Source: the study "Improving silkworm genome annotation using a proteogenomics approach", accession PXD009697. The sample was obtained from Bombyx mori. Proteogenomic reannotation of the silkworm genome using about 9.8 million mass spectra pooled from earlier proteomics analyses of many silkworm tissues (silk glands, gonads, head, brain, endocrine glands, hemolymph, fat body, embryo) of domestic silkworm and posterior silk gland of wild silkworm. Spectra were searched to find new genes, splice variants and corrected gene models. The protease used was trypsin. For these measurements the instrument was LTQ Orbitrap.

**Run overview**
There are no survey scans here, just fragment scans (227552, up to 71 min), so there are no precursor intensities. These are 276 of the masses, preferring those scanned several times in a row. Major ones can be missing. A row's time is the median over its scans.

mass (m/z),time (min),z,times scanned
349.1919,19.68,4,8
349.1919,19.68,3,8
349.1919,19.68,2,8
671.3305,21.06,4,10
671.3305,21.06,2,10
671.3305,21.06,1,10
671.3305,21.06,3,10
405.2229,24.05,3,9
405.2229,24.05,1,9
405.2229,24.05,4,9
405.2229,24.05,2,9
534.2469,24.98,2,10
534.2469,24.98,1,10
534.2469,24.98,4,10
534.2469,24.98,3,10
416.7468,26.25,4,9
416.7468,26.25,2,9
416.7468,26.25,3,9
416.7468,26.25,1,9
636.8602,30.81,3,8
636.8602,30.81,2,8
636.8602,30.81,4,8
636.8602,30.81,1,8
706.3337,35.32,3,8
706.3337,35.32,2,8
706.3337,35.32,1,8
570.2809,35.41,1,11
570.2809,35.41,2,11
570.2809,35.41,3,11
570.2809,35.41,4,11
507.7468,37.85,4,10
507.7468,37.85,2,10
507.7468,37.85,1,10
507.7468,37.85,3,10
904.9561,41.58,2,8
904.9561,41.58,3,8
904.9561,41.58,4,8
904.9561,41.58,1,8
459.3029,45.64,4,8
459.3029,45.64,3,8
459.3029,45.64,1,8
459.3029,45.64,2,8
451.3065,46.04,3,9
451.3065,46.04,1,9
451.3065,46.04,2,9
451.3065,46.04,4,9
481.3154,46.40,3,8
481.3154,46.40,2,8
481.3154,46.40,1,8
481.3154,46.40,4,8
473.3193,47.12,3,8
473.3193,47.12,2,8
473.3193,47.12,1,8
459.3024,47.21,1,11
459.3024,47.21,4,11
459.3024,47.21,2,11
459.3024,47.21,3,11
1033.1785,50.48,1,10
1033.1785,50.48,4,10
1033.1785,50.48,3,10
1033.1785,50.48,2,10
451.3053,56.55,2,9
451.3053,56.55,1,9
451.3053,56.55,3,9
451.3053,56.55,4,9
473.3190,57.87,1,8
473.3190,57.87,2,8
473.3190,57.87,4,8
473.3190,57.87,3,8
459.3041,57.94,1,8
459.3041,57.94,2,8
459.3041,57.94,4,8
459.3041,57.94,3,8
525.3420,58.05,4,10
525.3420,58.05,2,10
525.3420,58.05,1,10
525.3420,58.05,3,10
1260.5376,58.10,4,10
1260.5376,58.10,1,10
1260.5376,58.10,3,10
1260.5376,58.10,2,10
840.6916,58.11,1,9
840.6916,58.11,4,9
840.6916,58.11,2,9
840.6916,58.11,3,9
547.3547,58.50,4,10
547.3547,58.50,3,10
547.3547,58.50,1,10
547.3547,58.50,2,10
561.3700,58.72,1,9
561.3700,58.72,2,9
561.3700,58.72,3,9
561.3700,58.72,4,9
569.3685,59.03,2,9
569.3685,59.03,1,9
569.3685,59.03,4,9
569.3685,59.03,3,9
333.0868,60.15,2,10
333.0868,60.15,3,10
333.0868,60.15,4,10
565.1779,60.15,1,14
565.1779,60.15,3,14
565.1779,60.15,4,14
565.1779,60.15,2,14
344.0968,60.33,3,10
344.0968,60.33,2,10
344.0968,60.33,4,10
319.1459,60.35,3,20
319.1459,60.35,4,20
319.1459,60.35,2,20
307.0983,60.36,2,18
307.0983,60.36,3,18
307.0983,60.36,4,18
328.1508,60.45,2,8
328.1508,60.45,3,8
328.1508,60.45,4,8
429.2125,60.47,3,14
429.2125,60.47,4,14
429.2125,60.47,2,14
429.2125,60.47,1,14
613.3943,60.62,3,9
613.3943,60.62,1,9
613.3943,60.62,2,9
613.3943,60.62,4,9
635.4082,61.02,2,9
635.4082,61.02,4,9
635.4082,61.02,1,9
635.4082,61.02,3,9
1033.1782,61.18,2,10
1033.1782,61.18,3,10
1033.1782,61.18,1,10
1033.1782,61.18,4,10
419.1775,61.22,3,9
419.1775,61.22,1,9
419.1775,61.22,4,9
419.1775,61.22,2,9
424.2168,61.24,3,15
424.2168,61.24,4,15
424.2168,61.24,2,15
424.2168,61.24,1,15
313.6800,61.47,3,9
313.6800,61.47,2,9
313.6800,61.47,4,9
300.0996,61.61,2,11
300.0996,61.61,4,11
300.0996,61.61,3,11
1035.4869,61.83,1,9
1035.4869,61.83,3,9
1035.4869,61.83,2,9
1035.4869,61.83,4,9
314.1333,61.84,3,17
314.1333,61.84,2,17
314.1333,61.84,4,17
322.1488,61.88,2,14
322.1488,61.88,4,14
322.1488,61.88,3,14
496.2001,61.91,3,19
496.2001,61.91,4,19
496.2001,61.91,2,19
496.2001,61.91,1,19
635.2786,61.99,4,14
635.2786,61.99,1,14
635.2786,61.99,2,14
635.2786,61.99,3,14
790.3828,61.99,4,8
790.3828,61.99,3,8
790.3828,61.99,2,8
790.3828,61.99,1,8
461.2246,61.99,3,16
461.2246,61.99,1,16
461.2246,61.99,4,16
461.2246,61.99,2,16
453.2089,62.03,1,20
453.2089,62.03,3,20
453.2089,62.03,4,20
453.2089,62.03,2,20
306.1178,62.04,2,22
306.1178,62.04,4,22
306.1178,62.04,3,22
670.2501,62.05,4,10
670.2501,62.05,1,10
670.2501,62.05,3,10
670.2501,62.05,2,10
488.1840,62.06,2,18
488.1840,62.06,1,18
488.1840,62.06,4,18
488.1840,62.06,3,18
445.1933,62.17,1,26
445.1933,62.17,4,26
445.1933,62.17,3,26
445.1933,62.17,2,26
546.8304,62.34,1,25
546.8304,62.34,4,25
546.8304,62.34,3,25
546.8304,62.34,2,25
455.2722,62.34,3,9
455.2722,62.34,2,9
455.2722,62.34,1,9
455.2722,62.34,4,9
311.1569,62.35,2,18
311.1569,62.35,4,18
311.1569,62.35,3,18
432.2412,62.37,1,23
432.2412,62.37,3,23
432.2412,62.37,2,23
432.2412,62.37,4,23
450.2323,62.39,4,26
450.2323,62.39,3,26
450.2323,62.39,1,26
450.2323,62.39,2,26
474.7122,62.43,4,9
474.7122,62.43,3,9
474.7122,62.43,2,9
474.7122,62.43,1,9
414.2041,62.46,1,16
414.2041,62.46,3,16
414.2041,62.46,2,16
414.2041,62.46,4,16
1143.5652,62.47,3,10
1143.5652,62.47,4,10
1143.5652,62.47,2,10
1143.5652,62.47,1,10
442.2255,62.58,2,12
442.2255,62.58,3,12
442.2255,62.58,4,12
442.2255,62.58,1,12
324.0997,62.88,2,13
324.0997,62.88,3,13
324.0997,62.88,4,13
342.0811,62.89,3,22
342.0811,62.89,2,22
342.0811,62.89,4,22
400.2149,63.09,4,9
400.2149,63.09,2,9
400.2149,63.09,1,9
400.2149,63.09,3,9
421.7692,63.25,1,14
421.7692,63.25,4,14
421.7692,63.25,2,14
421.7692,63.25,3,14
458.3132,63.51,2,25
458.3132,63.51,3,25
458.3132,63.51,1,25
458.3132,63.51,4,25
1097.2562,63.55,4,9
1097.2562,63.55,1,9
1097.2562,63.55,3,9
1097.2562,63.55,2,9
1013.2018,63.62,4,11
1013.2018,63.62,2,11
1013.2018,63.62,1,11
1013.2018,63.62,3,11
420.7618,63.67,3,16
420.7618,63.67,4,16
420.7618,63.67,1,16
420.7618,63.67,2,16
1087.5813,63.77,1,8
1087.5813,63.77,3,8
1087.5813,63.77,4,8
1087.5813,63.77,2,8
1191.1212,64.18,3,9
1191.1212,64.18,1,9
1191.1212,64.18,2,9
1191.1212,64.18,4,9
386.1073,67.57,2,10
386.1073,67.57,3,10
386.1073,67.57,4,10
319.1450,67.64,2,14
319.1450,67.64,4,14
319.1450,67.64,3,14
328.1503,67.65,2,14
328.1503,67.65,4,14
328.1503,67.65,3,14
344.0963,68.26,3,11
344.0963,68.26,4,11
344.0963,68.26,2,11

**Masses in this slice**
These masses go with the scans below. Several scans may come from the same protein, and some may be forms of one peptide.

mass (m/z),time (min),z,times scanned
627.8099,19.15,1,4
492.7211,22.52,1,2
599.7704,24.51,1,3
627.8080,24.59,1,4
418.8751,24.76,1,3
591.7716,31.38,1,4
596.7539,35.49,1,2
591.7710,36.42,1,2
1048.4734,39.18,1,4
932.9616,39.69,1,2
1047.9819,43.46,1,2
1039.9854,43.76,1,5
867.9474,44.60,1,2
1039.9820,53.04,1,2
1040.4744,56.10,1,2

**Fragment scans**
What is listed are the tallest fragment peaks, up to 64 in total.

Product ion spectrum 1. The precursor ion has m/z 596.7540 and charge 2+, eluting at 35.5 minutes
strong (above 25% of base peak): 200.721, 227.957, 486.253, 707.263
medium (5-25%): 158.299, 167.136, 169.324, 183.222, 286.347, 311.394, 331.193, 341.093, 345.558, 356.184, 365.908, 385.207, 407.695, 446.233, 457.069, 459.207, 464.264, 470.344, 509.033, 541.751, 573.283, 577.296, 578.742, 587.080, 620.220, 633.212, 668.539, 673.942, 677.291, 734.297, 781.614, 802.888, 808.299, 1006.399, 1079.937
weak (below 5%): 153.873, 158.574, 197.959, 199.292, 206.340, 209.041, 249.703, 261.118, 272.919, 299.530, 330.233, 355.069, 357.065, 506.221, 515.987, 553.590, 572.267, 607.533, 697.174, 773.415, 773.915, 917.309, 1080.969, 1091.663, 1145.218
Matches:
#1 SLEEC[+58.0055]STPTPA (0.75)
Protein: 27 kDa glycoprotein (Q8T113), if the peptide is right
Identified fragments: 385.21 is y4; 459.21 is b4; 486.25 is y5; 573.28 is y6; 620.22 is b5; 734.30 is y7; 808.30 is b7; 1006.40 is b9

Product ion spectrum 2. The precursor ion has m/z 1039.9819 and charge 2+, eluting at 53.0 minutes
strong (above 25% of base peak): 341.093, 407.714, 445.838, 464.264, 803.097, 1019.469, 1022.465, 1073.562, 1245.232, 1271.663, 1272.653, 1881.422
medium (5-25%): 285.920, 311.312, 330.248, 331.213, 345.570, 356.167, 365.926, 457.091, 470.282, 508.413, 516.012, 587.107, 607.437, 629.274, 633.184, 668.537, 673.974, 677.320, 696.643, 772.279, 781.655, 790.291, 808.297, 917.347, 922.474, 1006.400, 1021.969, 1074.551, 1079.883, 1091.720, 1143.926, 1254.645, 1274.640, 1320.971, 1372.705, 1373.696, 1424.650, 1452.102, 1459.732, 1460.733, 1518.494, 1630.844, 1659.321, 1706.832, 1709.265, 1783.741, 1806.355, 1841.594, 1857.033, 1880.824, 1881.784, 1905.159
Matches:
#1 SLEEC[+58.0055]STPTPANMAESLIK (0.60)
Protein: 27 kDa glycoprotein (Q8T113), if the peptide is right
Identified fragments: 790.29 is b7-H2O; 808.30 is b7; 1006.40 is b9; 1073.56 is y10; 1254.65 is y12-NH3; 1271.66 is y12; 1372.71 is y13; 1373.70 is y13 iso1; 1459.73 is y14; 1460.73 is y14 iso1

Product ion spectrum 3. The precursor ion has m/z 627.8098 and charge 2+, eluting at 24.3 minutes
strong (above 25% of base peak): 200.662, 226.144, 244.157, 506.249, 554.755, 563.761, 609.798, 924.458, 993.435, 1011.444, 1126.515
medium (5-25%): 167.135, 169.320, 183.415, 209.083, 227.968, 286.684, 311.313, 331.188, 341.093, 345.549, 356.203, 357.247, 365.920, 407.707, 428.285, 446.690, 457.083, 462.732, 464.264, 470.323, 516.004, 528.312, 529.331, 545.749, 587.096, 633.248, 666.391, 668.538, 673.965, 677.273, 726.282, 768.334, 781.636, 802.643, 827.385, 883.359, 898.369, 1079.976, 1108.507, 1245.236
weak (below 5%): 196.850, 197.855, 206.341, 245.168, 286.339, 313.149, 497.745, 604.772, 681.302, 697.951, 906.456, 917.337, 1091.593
Matches:
#1 KDSPC[+58.0055]HTALPK (0.90)
Protein: 27 kDa glycoprotein (Q8T113)
Identified fragments: 313.15 is b3-H2O; 357.25 is y3; 428.29 is y4; 462.73 is y8^2+; 506.25 is y9^2+; 529.33 is y5; 545.75 is b10-H2O^2+; 554.76 is b10^2+; 563.76 is y10^2+; 666.39 is y6; 681.30 is PC[+58.0055]HTAL internal; 726.28 is b6; 898.37 is b8; 924.46 is y8; 993.44 is b9-H2O; 1011.44 is b9; 1108.51 is b10; 1126.52 is y10

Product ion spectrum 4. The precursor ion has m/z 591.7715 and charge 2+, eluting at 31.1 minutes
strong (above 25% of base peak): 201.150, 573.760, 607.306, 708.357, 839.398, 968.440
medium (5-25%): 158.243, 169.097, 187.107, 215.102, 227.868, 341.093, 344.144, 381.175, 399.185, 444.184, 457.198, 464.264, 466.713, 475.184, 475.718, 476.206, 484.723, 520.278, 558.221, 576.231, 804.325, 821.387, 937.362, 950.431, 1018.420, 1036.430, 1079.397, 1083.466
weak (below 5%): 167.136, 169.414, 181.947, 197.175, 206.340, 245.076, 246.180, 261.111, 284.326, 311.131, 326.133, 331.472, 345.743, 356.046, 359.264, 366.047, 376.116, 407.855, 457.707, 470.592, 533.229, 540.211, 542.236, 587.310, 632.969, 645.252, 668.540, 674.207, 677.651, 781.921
Matches:
#1 VDEMTSC[+58.0055]IVK (0.90)
Protein: 27 kDa glycoprotein (Q8T113)
Identified fragments: 187.11 is a2; 215.10 is b2; 245.08 is DE internal; 246.18 is y2; 326.13 is b3-H2O; 344.14 is b3; 359.26 is y3; 376.12 is DEM internal; 475.18 is b4; 475.72 is y8-H2O^2+; 476.21 is y8-NH3^2+; 484.72 is y8^2+; 520.28 is y4; 533.23 is y9-H2O^2+; 542.24 is y9^2+; 558.22 is b5-H2O; 576.23 is b5; 607.31 is y5; 645.25 is b6-H2O; 708.36 is y6; 821.39 is y7-H2O; 839.40 is y7; 937.36 is b8; 950.43 is y8-H2O; 968.44 is y8; 1018.42 is b9-H2O; 1036.43 is b9; 1083.47 is y9

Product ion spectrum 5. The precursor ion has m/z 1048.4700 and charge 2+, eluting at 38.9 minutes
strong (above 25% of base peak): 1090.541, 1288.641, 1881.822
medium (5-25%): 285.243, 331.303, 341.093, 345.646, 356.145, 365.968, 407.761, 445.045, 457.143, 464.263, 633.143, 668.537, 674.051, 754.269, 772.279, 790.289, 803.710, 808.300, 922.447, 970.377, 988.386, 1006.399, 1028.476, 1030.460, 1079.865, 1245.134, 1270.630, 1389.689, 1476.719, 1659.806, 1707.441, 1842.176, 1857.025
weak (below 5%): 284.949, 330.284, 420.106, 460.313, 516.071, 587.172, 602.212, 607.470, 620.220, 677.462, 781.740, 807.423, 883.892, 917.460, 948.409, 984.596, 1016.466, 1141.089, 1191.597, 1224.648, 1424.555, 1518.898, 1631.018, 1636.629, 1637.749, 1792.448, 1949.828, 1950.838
Matches:
#1 SLEEC[+58.0055]STPTPAN[+0.9840]M[+15.9949]AESLIK (0.90)
Protein: 27 kDa glycoprotein (Q8T113)
Identified fragments: 420.11 is EEC[+58.0055] internal; 460.31 is y4; 602.21 is b5-H2O; 620.22 is b5; 790.29 is b7-H2O; 807.42 is y7; 808.30 is b7; 883.89 is y16^2+; 922.45 is y8; 948.41 is y17^2+; 988.39 is b9-H2O; 1006.40 is b9; 1016.47 is p-CH4SO^2+; 1090.54 is y10; 1191.60 is y11; 1224.65 is y12-CH4SO; 1270.63 is y12-H2O; 1288.64 is y12; 1389.69 is y13; 1476.72 is y14; 1636.63 is b15; 1949.83 is b18; 1950.84 is b18 iso1

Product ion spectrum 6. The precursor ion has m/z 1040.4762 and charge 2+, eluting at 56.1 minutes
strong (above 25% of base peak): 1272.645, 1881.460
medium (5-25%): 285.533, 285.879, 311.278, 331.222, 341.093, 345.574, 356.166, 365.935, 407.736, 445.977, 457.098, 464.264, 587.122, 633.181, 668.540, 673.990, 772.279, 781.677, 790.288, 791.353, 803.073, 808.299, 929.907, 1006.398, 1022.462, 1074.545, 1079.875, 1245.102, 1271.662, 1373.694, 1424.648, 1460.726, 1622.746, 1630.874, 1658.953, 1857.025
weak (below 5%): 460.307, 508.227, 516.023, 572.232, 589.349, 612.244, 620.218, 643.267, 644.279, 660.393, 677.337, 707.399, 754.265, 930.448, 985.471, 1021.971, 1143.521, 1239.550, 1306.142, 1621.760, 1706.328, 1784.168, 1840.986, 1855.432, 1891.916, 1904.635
Relative to scan 5, this peptide measures about 15.99 Da lighter. The peaks in common include scan 5's b5, b7, b9 and y4. Shifted by that mass: that scan's y10 to 1074.55, y12 to 1272.65, y13 to 1373.69, y14 to 1460.73.
Matches:
#1 SLEEC[+58.0055]STPTPAN[+0.9840]MAESLIK (0.80)
Protein: 27 kDa glycoprotein (Q8T113), if the peptide is right
Identified fragments: 460.31 is y4; 589.35 is y5; 620.22 is b5; 660.39 is y6; 790.29 is b7-H2O; 808.30 is b7; 1006.40 is b9; 1074.55 is y10; 1272.65 is y12; 1373.69 is y13; 1460.73 is y14

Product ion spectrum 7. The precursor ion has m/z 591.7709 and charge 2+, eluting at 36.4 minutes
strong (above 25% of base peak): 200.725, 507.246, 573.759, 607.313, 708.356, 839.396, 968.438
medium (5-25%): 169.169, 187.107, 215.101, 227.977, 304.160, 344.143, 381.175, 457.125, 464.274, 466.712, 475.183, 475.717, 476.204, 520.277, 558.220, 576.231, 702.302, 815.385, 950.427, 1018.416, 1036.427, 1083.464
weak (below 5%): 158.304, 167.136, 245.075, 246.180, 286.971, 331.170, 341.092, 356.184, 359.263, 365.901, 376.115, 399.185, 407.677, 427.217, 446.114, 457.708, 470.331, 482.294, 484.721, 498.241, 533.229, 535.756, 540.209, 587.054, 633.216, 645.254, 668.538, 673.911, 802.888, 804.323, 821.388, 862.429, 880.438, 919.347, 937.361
The same precursor as scan 4, but 5 min later. The peaks in common include scan 4's y3, y4, y5, y6, y7, y8, y8^2+ and y9.
Matches:
#1 VDEMTSC[+58.0055]IVK (0.90)
Protein: 27 kDa glycoprotein (Q8T113)
Identified fragments: 187.11 is a2; 215.10 is b2; 245.08 is DE internal; 246.18 is y2; 304.16 is y5^2+; 344.14 is b3; 359.26 is y3; 376.12 is DEM internal; 475.18 is b4; 475.72 is y8-H2O^2+; 484.72 is y8^2+; 520.28 is y4; 533.23 is y9-H2O^2+; 558.22 is b5-H2O; 576.23 is b5; 607.31 is y5; 645.25 is b6-H2O; 708.36 is y6; 821.39 is y7-H2O; 839.40 is y7; 919.35 is b8-H2O; 937.36 is b8; 950.43 is y8-H2O; 968.44 is y8; 1018.42 is b9-H2O; 1036.43 is b9; 1083.46 is y9

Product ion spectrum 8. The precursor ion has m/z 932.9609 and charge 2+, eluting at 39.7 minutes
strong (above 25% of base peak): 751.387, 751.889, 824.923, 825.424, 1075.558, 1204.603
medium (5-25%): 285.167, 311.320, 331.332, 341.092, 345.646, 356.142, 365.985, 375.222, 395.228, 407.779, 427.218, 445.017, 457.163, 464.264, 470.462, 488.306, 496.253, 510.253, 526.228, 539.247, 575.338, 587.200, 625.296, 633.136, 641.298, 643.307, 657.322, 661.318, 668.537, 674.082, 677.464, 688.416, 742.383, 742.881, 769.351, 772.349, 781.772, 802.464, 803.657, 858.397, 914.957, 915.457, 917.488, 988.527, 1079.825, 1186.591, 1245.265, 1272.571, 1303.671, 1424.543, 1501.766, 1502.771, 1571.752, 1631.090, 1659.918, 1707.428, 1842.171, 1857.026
Matches:
#1 Q(+0.98)SFPTVESAN(+0.98)NLSLVEK (0.95)
Protein: 27 kDa glycoprotein (Q8T113)
Identified fragments: 375.22 is y3; 427.22 is PTVE internal; 488.31 is y4; 575.34 is y5; 643.31 is b6-H2O; 661.32 is b6; 688.42 is y6; 742.38 is y14-H2O^2+; 742.88 is y14-NH3^2+; 751.39 is y14^2+; 751.89 is y14^2+ iso1; 772.35 is b7-H2O; 802.46 is y7; 824.92 is y15^2+; 825.42 is y15^2+ iso1; 917.49 is y8; 988.53 is y9; 1075.56 is y10; 1186.59 is y11-H2O; 1204.60 is y11; 1272.57 is b12-H2O; 1303.67 is y12; 1501.77 is y14; 1502.77 is y14 iso1; 1571.75 is b15-H2O

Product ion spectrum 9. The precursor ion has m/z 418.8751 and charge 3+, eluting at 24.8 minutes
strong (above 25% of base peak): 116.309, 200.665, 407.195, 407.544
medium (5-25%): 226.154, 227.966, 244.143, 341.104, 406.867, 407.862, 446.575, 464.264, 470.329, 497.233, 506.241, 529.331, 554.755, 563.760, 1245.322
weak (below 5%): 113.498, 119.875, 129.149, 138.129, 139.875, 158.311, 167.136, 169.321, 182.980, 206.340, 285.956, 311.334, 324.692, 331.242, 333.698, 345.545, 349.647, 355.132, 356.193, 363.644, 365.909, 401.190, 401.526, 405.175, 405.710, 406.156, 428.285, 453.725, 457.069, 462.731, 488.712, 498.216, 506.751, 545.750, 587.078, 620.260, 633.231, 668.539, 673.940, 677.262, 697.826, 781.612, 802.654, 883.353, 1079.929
The same neutral mass as scan 3, at another charge and at about the same time. Shared peaks include that scan's b10^2+, y4, y5, y8^2+ and y10^2+.
Matches:
#1 KDSPC[+58.0055]HTALPK (0.90)
Protein: 27 kDa glycoprotein (Q8T113)
Identified fragments: 226.15 is y2-H2O; 324.69 is y6-H2O^2+; 333.70 is y6^2+; 355.13 is b6-NH3^2+; 363.64 is b6^2+; 428.29 is y4; 453.73 is y8-H2O^2+; 462.73 is y8^2+; 529.33 is y5; 545.75 is b10-H2O^2+; 554.76 is b10^2+; 563.76 is y10^2+

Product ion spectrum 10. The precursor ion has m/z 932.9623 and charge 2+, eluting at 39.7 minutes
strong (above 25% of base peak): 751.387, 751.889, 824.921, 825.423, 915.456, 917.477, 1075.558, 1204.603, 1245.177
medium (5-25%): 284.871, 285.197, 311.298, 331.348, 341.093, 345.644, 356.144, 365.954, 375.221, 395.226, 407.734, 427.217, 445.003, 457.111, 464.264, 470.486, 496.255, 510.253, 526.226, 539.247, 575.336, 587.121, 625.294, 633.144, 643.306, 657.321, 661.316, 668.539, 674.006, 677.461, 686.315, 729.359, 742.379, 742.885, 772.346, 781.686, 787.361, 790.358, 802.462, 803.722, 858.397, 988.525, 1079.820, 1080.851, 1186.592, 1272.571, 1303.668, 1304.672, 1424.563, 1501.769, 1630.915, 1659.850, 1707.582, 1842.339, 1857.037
The same precursor as scan 8 and at about the same time. The peaks in common include scan 8's y7, y9, y10, y11, y12, y14, y14^2+ and y15^2+.
Matches:
#1 Q(+0.98)SFPTVESAN(+0.98)NLSLVEK (0.98)
Protein: 27 kDa glycoprotein (Q8T113)
Identified fragments: 375.22 is y3; 427.22 is PTVE internal; 575.34 is y5; 643.31 is b6-H2O; 661.32 is b6; 742.38 is y14-H2O^2+; 742.89 is y14-H2O^2+ iso1; 751.39 is y14^2+; 751.89 is y14^2+ iso1; 772.35 is b7-H2O; 790.36 is b7; 802.46 is y7; 824.92 is y15^2+; 825.42 is y15^2+ iso1; 988.53 is y9; 1075.56 is y10; 1186.59 is y11-H2O; 1204.60 is y11; 1272.57 is b12-H2O; 1303.67 is y12; 1304.67 is y12 iso1; 1501.77 is y14

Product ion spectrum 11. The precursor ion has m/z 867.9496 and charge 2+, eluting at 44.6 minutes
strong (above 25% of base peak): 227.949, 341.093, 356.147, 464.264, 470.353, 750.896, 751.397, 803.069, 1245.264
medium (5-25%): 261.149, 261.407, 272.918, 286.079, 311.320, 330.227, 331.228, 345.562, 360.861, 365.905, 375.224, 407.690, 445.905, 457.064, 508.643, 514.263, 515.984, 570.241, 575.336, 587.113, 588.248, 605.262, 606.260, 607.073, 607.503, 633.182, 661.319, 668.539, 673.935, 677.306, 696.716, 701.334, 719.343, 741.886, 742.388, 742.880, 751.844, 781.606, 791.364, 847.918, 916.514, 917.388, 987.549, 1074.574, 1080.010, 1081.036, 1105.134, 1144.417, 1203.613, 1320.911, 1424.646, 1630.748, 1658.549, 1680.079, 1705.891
Compared with scan 8, the neutral mass is about 130.02 Da lighter. Shared peaks include that scan's y3 and y5. Moved by the same mass: that scan's y11 to 1074.57 (y10 here).
Matches:
#1 SFPTVESANNLSLVEK (0.90)
Protein: 27 kDa glycoprotein (Q8T113)
Identified fragments: 375.22 is y3; 514.26 is b5-H2O; 575.34 is y5; 661.32 is b6; 741.89 is y14-H2O^2+; 742.39 is y14-NH3^2+; 750.90 is y14^2+; 751.40 is y14^2+ iso1; 916.51 is y8; 987.55 is y9; 1074.57 is y10; 1203.61 is y11

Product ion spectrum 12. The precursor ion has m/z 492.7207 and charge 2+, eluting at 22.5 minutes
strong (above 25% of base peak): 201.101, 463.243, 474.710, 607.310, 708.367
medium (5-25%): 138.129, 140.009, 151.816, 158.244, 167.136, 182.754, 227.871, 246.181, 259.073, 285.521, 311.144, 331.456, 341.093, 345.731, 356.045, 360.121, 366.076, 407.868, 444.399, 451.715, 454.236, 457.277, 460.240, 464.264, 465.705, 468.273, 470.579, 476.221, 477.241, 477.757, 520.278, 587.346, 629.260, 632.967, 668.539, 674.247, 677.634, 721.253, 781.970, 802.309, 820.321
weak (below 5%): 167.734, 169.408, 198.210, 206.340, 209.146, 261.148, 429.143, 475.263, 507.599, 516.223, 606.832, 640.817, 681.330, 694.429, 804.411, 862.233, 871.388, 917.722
Compared with scan 7, this peptide measures about 198.10 Da lighter. Shared peaks include that scan's y2, y4, y5 and y6.
Matches:
#1 EM[+15.9949]TSC[+58.0055]IVK (0.80)
Protein: 27 kDa glycoprotein (Q8T113), if the peptide is right
Identified fragments: 246.18 is y2; 259.07 is b2-H2O; 360.12 is b3-H2O; 520.28 is y4; 607.31 is y5; 708.37 is y6; 721.25 is b6-H2O; 820.32 is b7-H2O

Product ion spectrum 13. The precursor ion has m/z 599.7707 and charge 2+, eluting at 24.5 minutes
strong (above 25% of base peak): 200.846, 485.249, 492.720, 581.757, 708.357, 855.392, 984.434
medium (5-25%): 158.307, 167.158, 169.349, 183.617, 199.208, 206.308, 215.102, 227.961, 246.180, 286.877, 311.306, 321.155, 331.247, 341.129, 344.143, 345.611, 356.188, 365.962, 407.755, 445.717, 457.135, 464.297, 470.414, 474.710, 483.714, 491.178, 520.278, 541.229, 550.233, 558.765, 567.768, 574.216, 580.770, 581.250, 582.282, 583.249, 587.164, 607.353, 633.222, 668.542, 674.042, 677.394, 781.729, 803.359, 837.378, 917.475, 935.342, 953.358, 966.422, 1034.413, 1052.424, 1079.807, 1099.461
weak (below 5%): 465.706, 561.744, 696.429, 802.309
Compared with scan 4, this peptide measures about 16.00 Da heavier. The peaks in common include scan 4's b2, b3, y2, y4 and y6. Moved by the same mass: scan 4's b4 to 491.18, b8 to 953.36, b9 to 1052.42, y7 to 855.39, y8 to 984.43.
Matches:
#1 VDEM[+15.9949]TSC[+58.0055]IVK (0.90)
Protein: 27 kDa glycoprotein (Q8T113)
Identified fragments: 215.10 is b2; 246.18 is y2; 344.14 is b3; 483.71 is y8-H2O^2+; 491.18 is b4; 492.72 is y8^2+; 520.28 is y4; 541.23 is y9-H2O^2+; 550.23 is y9^2+; 567.77 is p-CH4SO^2+; 574.22 is b5-H2O; 708.36 is y6; 837.38 is y7-H2O; 855.39 is y7; 935.34 is b8-H2O; 953.36 is b8; 966.42 is y8-H2O; 984.43 is y8; 1034.41 is b9-H2O; 1052.42 is b9; 1099.46 is y9

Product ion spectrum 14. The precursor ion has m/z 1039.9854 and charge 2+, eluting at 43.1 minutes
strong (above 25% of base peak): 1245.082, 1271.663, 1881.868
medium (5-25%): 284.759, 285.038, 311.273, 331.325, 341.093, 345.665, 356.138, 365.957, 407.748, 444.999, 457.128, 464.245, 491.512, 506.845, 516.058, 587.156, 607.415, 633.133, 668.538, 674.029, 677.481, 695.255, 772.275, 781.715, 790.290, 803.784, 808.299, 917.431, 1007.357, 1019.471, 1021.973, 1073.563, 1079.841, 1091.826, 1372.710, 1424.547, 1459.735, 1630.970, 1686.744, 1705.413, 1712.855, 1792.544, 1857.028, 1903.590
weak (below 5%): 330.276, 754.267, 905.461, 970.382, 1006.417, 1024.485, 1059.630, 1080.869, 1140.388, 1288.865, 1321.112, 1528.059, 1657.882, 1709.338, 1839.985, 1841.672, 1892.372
Against scan 5, this peptide measures about 16.97 Da lighter. Recurring here: that scan's b7. Moved by the same mass: that scan's y8 to 905.46, y10 to 1073.56, y12 to 1271.66, y13 to 1372.71, y14 to 1459.74.
Matches:
#1 SLEEC[+58.0055]STPTPANMAESLIK (0.90)
Protein: 27 kDa glycoprotein (Q8T113)
Identified fragments: 790.29 is b7-H2O; 808.30 is b7; 905.46 is y8; 1073.56 is y10; 1271.66 is y12; 1372.71 is y13; 1459.74 is y14

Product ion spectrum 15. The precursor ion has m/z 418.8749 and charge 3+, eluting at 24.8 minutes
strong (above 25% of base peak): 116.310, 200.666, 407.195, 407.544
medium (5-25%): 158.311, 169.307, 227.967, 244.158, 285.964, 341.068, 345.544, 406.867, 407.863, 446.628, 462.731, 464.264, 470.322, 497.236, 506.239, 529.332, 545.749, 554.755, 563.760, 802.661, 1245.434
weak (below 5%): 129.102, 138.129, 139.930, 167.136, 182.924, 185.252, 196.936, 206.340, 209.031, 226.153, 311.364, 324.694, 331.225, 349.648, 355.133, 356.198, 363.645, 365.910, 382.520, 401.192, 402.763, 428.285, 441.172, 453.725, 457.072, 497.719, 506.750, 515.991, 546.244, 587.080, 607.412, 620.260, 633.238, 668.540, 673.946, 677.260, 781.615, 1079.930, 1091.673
Same precursor as scan 9 and at about the same time. The peaks in common include scan 9's b6^2+, b10^2+, y4, y5, y8^2+ and y10^2+.
Matches:
#1 KDSPC[+58.0055]HTALPK (0.90)
Protein: 27 kDa glycoprotein (Q8T113)
Identified fragments: 129.10 is y1-H2O; 226.15 is y2-H2O; 324.69 is y6-H2O^2+; 355.13 is b6-NH3^2+; 363.65 is b6^2+; 428.29 is y4; 441.17 is b8-NH3^2+; 453.73 is y8-H2O^2+; 462.73 is y8^2+; 497.72 is b9-NH3^2+; 529.33 is y5; 545.75 is b10-H2O^2+; 546.24 is b10-NH3^2+; 554.76 is b10^2+; 563.76 is y10^2+

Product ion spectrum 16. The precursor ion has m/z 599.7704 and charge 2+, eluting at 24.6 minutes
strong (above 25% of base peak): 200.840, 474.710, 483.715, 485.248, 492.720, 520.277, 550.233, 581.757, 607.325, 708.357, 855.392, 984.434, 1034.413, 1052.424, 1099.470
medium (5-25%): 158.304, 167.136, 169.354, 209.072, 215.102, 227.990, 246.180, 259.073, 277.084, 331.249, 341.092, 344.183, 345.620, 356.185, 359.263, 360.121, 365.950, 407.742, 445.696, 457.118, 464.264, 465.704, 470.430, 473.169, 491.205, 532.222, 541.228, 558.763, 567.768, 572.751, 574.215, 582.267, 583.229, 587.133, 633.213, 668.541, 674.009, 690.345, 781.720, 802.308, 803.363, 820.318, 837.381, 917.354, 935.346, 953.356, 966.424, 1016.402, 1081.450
The same precursor as scan 13 and at about the same time. Recurring here: that scan's y2, y4, y6, y7, y8, y8^2+, y9 and y9^2+.
Matches:
#1 VDEM[+15.9949]TSC[+58.0055]IVK (0.90)
Protein: 27 kDa glycoprotein (Q8T113)
Identified fragments: 215.10 is b2; 246.18 is y2; 259.07 is EM[+15.9949]-H2O internal; 277.08 is EM[+15.9949] internal; 359.26 is y3; 473.17 is b4-H2O; 483.72 is y8-H2O^2+; 492.72 is y8^2+; 520.28 is y4; 541.23 is y9-H2O^2+; 550.23 is y9^2+; 567.77 is p-CH4SO^2+; 574.22 is b5-H2O; 690.35 is y6-H2O; 708.36 is y6; 837.38 is y7-H2O; 855.39 is y7; 935.35 is b8-H2O; 953.36 is b8; 966.42 is y8-H2O; 984.43 is y8; 1034.41 is b9-H2O; 1052.42 is b9; 1081.45 is y9-H2O; 1099.47 is y9

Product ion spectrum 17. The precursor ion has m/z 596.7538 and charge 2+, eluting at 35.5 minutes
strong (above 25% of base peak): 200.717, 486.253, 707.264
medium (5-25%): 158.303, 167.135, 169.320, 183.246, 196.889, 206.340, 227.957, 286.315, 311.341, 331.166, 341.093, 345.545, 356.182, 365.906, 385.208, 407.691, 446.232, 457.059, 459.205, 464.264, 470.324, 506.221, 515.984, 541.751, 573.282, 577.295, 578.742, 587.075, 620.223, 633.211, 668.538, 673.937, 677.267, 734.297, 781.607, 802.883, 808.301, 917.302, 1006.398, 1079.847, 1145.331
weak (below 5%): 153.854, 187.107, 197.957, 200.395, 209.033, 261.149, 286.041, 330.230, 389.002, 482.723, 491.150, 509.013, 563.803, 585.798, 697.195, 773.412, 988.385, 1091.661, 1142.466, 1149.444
Compared with scan 14, the neutral mass is about 886.46 Da lighter. Shared peaks include that scan's b7. Shifted by that mass: that scan's y12 to 385.21 (y4 here), y13 to 486.25 (y5 here), y14 to 573.28 (y6 here).
Matches:
#1 SLEEC[+58.0055]STPTPA (0.60)
Protein: 27 kDa glycoprotein (Q8T113), if the peptide is right
Identified fragments: 187.11 is y2; 385.21 is y4; 459.21 is b4; 486.25 is y5; 573.28 is y6; 620.22 is b5; 707.26 is b6; 734.30 is y7; 808.30 is b7; 988.39 is b9-H2O; 1006.40 is b9

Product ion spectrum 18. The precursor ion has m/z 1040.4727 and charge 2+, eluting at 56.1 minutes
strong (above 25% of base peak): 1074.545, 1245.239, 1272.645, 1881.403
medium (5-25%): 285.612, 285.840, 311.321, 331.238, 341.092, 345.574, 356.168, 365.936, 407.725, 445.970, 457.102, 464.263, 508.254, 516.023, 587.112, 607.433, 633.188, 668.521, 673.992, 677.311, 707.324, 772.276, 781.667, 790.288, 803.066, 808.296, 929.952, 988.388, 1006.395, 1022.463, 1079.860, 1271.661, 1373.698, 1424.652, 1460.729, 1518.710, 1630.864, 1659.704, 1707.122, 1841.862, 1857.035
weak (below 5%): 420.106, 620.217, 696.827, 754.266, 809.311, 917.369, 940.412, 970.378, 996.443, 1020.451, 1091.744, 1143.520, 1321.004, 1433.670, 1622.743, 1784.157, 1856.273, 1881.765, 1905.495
Compared with scan 14, the neutral mass is about 0.97 Da heavier. Recurring here: scan 14's b7. Moved by the same mass: scan 14's y10 to 1074.55, y12 to 1272.65, y13 to 1373.70, y14 to 1460.73.
Matches:
#1 SLEEC[+58.0055]STPTPAN[+0.9840]MAESLIK (0.60)
Protein: 27 kDa glycoprotein (Q8T113), if the peptide is right
Identified fragments: 420.11 is EEC[+58.0055] internal; 620.22 is b5; 790.29 is b7-H2O; 808.30 is b7; 940.41 is y17^2+; 988.39 is b9-H2O; 1006.40 is b9; 1074.55 is y10; 1272.65 is y12; 1373.70 is y13; 1460.73 is y14

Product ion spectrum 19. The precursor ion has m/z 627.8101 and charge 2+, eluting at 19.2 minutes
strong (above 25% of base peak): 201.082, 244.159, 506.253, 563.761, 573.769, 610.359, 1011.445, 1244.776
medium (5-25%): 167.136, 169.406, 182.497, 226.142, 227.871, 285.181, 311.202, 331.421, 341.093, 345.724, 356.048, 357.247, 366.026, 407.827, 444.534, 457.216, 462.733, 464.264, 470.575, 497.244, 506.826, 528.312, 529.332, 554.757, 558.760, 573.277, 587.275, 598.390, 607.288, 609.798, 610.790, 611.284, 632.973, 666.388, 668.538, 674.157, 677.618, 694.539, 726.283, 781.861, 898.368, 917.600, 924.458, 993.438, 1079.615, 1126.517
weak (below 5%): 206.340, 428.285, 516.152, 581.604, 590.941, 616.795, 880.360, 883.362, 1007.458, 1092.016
The same precursor as scan 3, but 5 min earlier. Recurring here: that scan's y4, y5, y6, y8, y8^2+, y9^2+, y10 and y10^2+.
Matches:
#1 KDSPC[+58.0055]HTALPK (0.90)
Protein: 27 kDa glycoprotein (Q8T113)
Identified fragments: 357.25 is y3; 428.29 is y4; 462.73 is y8^2+; 497.24 is y9-H2O^2+; 506.25 is y9^2+; 529.33 is y5; 554.76 is b10^2+; 563.76 is y10^2+; 666.39 is y6; 726.28 is b6; 880.36 is b8-H2O; 898.37 is b8; 924.46 is y8; 993.44 is b9-H2O; 1011.45 is b9; 1126.52 is y10

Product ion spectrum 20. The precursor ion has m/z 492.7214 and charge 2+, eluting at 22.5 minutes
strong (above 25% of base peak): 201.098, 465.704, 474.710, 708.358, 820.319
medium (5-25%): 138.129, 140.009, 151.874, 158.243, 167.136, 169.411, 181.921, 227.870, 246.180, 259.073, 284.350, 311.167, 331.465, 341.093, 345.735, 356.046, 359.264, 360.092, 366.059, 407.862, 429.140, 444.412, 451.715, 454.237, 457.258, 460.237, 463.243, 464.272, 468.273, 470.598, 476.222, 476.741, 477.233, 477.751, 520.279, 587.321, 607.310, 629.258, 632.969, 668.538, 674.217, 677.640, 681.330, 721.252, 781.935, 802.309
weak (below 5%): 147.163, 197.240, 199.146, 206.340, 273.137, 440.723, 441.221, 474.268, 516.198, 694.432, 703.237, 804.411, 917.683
Compared with scan 16, this peptide measures about 214.10 Da lighter. The peaks in common include scan 16's y2, y3, y4 and y6.
Matches:
#1 EM[+15.9949]TSC[+58.0055]IVK (0.90)
Protein: 27 kDa glycoprotein (Q8T113)
Identified fragments: 246.18 is y2; 259.07 is b2-H2O; 359.26 is y3; 520.28 is y4; 607.31 is y5; 708.36 is y6; 721.25 is b6-H2O; 820.32 is b7-H2O

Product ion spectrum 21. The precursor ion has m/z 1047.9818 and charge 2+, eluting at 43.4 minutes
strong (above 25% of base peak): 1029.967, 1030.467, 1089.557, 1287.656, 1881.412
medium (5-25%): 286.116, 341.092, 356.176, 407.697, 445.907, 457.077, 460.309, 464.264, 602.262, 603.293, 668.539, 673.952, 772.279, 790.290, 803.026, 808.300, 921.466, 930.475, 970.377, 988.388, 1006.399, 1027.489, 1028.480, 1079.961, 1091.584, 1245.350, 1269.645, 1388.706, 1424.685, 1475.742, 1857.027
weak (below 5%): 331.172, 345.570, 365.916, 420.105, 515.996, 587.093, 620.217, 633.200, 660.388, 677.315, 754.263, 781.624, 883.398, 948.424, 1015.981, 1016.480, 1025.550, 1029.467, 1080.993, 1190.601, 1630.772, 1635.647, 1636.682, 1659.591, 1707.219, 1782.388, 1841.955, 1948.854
Against scan 5, the neutral mass is about 0.98 Da lighter. Shared peaks include scan 5's b5, b7, b9 and y4. Shifted by that mass: that scan's b15 to 1635.65, b18 to 1948.85, y8 to 921.47, y10 to 1089.56, y11 to 1190.60.
Matches:
#1 SLEEC[+58.0055]STPTPANM[+15.9949]AESLIK (0.90)
Protein: 27 kDa glycoprotein (Q8T113)
Identified fragments: 420.11 is EEC[+58.0055] internal; 460.31 is y4; 620.22 is b5; 660.39 is y6; 790.29 is b7-H2O; 808.30 is b7; 883.40 is y16^2+; 921.47 is y8; 988.39 is b9-H2O; 1006.40 is b9; 1015.98 is p-CH4SO^2+; 1016.48 is p-CH4SO^2+ iso1; 1089.56 is y10; 1190.60 is y11; 1269.65 is y12-H2O; 1287.66 is y12; 1388.71 is y13; 1475.74 is y14; 1635.65 is b15; 1948.85 is b18

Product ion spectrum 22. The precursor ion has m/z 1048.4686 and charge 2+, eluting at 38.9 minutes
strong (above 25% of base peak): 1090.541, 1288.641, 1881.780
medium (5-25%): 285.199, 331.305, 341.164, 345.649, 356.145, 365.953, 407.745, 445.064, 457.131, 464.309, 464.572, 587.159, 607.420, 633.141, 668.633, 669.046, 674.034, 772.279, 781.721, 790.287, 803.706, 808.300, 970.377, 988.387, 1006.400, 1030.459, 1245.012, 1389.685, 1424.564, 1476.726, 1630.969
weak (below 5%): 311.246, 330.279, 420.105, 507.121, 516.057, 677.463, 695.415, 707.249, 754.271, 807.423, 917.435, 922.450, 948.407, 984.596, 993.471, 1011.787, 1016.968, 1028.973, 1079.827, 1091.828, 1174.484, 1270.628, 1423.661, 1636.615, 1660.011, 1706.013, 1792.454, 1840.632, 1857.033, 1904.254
The same precursor as scan 5 and at about the same time. The peaks in common include that scan's b15, y7, y8, y10, y12, y13, y14 and y17^2+.
Matches:
#1 SLEEC[+58.0055]STPTPAN[+0.9840]M[+15.9949]AESLIK (0.90)
Protein: 27 kDa glycoprotein (Q8T113)
Identified fragments: 420.11 is EEC[+58.0055] internal; 707.25 is b6; 790.29 is b7-H2O; 807.42 is y7; 808.30 is b7; 922.45 is y8; 948.41 is y17^2+; 988.39 is b9-H2O; 993.47 is y9; 1006.40 is b9; 1090.54 is y10; 1174.48 is b11; 1270.63 is y12-H2O; 1288.64 is y12; 1389.69 is y13; 1476.73 is y14; 1636.62 is b15

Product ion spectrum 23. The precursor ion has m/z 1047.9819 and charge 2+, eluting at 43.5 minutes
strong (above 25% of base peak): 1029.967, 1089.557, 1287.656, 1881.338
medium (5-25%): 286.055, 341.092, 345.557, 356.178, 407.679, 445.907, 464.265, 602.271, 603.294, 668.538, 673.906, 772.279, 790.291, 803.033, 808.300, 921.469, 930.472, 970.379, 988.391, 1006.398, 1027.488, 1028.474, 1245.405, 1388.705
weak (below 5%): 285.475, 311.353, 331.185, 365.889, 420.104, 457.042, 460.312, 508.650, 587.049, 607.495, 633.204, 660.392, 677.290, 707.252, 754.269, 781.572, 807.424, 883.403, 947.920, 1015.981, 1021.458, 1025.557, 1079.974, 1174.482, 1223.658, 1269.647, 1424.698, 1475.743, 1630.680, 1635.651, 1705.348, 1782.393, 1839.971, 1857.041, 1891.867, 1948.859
The same precursor as scan 21 and at about the same time. Recurring here: that scan's y4, y6, y8, y10, y12, y13, y14 and y16^2+.
Matches:
#1 SLEEC[+58.0055]STPTPANM[+15.9949]AESLIK (0.90)
Protein: 27 kDa glycoprotein (Q8T113)
Identified fragments: 420.10 is EEC[+58.0055] internal; 460.31 is y4; 660.39 is y6; 707.25 is b6; 790.29 is b7-H2O; 807.42 is y7; 808.30 is b7; 883.40 is y16^2+; 921.47 is y8; 947.92 is y17^2+; 988.39 is b9-H2O; 1006.40 is b9; 1015.98 is p-CH4SO^2+; 1025.56 is y10-CH4SO; 1089.56 is y10; 1174.48 is b11; 1223.66 is y12-CH4SO; 1269.65 is y12-H2O; 1287.66 is y12; 1388.71 is y13; 1475.74 is y14; 1635.65 is b15; 1948.86 is b18

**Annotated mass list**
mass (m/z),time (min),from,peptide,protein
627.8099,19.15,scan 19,KDSPC[+58.0055]HTALPK,27 kDa glycoprotein (Q8T113)
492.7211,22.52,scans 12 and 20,EM[+15.9949]TSC[+58.0055]IVK,27 kDa glycoprotein (Q8T113)
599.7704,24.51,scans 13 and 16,VDEM[+15.9949]TSC[+58.0055]IVK,27 kDa glycoprotein (Q8T113)
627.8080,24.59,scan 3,KDSPC[+58.0055]HTALPK,27 kDa glycoprotein (Q8T113)
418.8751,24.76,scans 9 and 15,KDSPC[+58.0055]HTALPK,27 kDa glycoprotein (Q8T113)
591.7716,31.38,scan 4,VDEMTSC[+58.0055]IVK,27 kDa glycoprotein (Q8T113)
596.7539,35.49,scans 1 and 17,SLEEC[+58.0055]STPTPA (uncertain),"27 kDa glycoprotein (Q8T113), if the peptide is right"
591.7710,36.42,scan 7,VDEMTSC[+58.0055]IVK,27 kDa glycoprotein (Q8T113)
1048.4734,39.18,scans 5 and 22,SLEEC[+58.0055]STPTPAN[+0.9840]M[+15.9949]AESLIK,27 kDa glycoprotein (Q8T113)
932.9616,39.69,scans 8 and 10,Q(+0.98)SFPTVESAN(+0.98)NLSLVEK,27 kDa glycoprotein (Q8T113)
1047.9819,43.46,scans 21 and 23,SLEEC[+58.0055]STPTPANM[+15.9949]AESLIK,27 kDa glycoprotein (Q8T113)
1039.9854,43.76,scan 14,SLEEC[+58.0055]STPTPANMAESLIK,27 kDa glycoprotein (Q8T113)
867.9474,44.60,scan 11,SFPTVESANNLSLVEK,27 kDa glycoprotein (Q8T113)
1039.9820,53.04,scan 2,SLEEC[+58.0055]STPTPANMAESLIK (uncertain),"27 kDa glycoprotein (Q8T113), if the peptide is right"
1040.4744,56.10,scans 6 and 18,SLEEC[+58.0055]STPTPAN[+0.9840]MAESLIK (uncertain),"27 kDa glycoprotein (Q8T113), if the peptide is right"

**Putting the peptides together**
- Scans 3, 4, 5, 7, 8, 9, 10, 11, 13, 14, 15, 16, 19, 20, 21, 22 and 23: 6 peptides of 27 kDa glycoprotein (Q8T113). These scans cover residues 163-179, 183-211 and 215-225 of its 227 residues. Scans 1, 2, 6, 12, 17 and 18 may belong here too.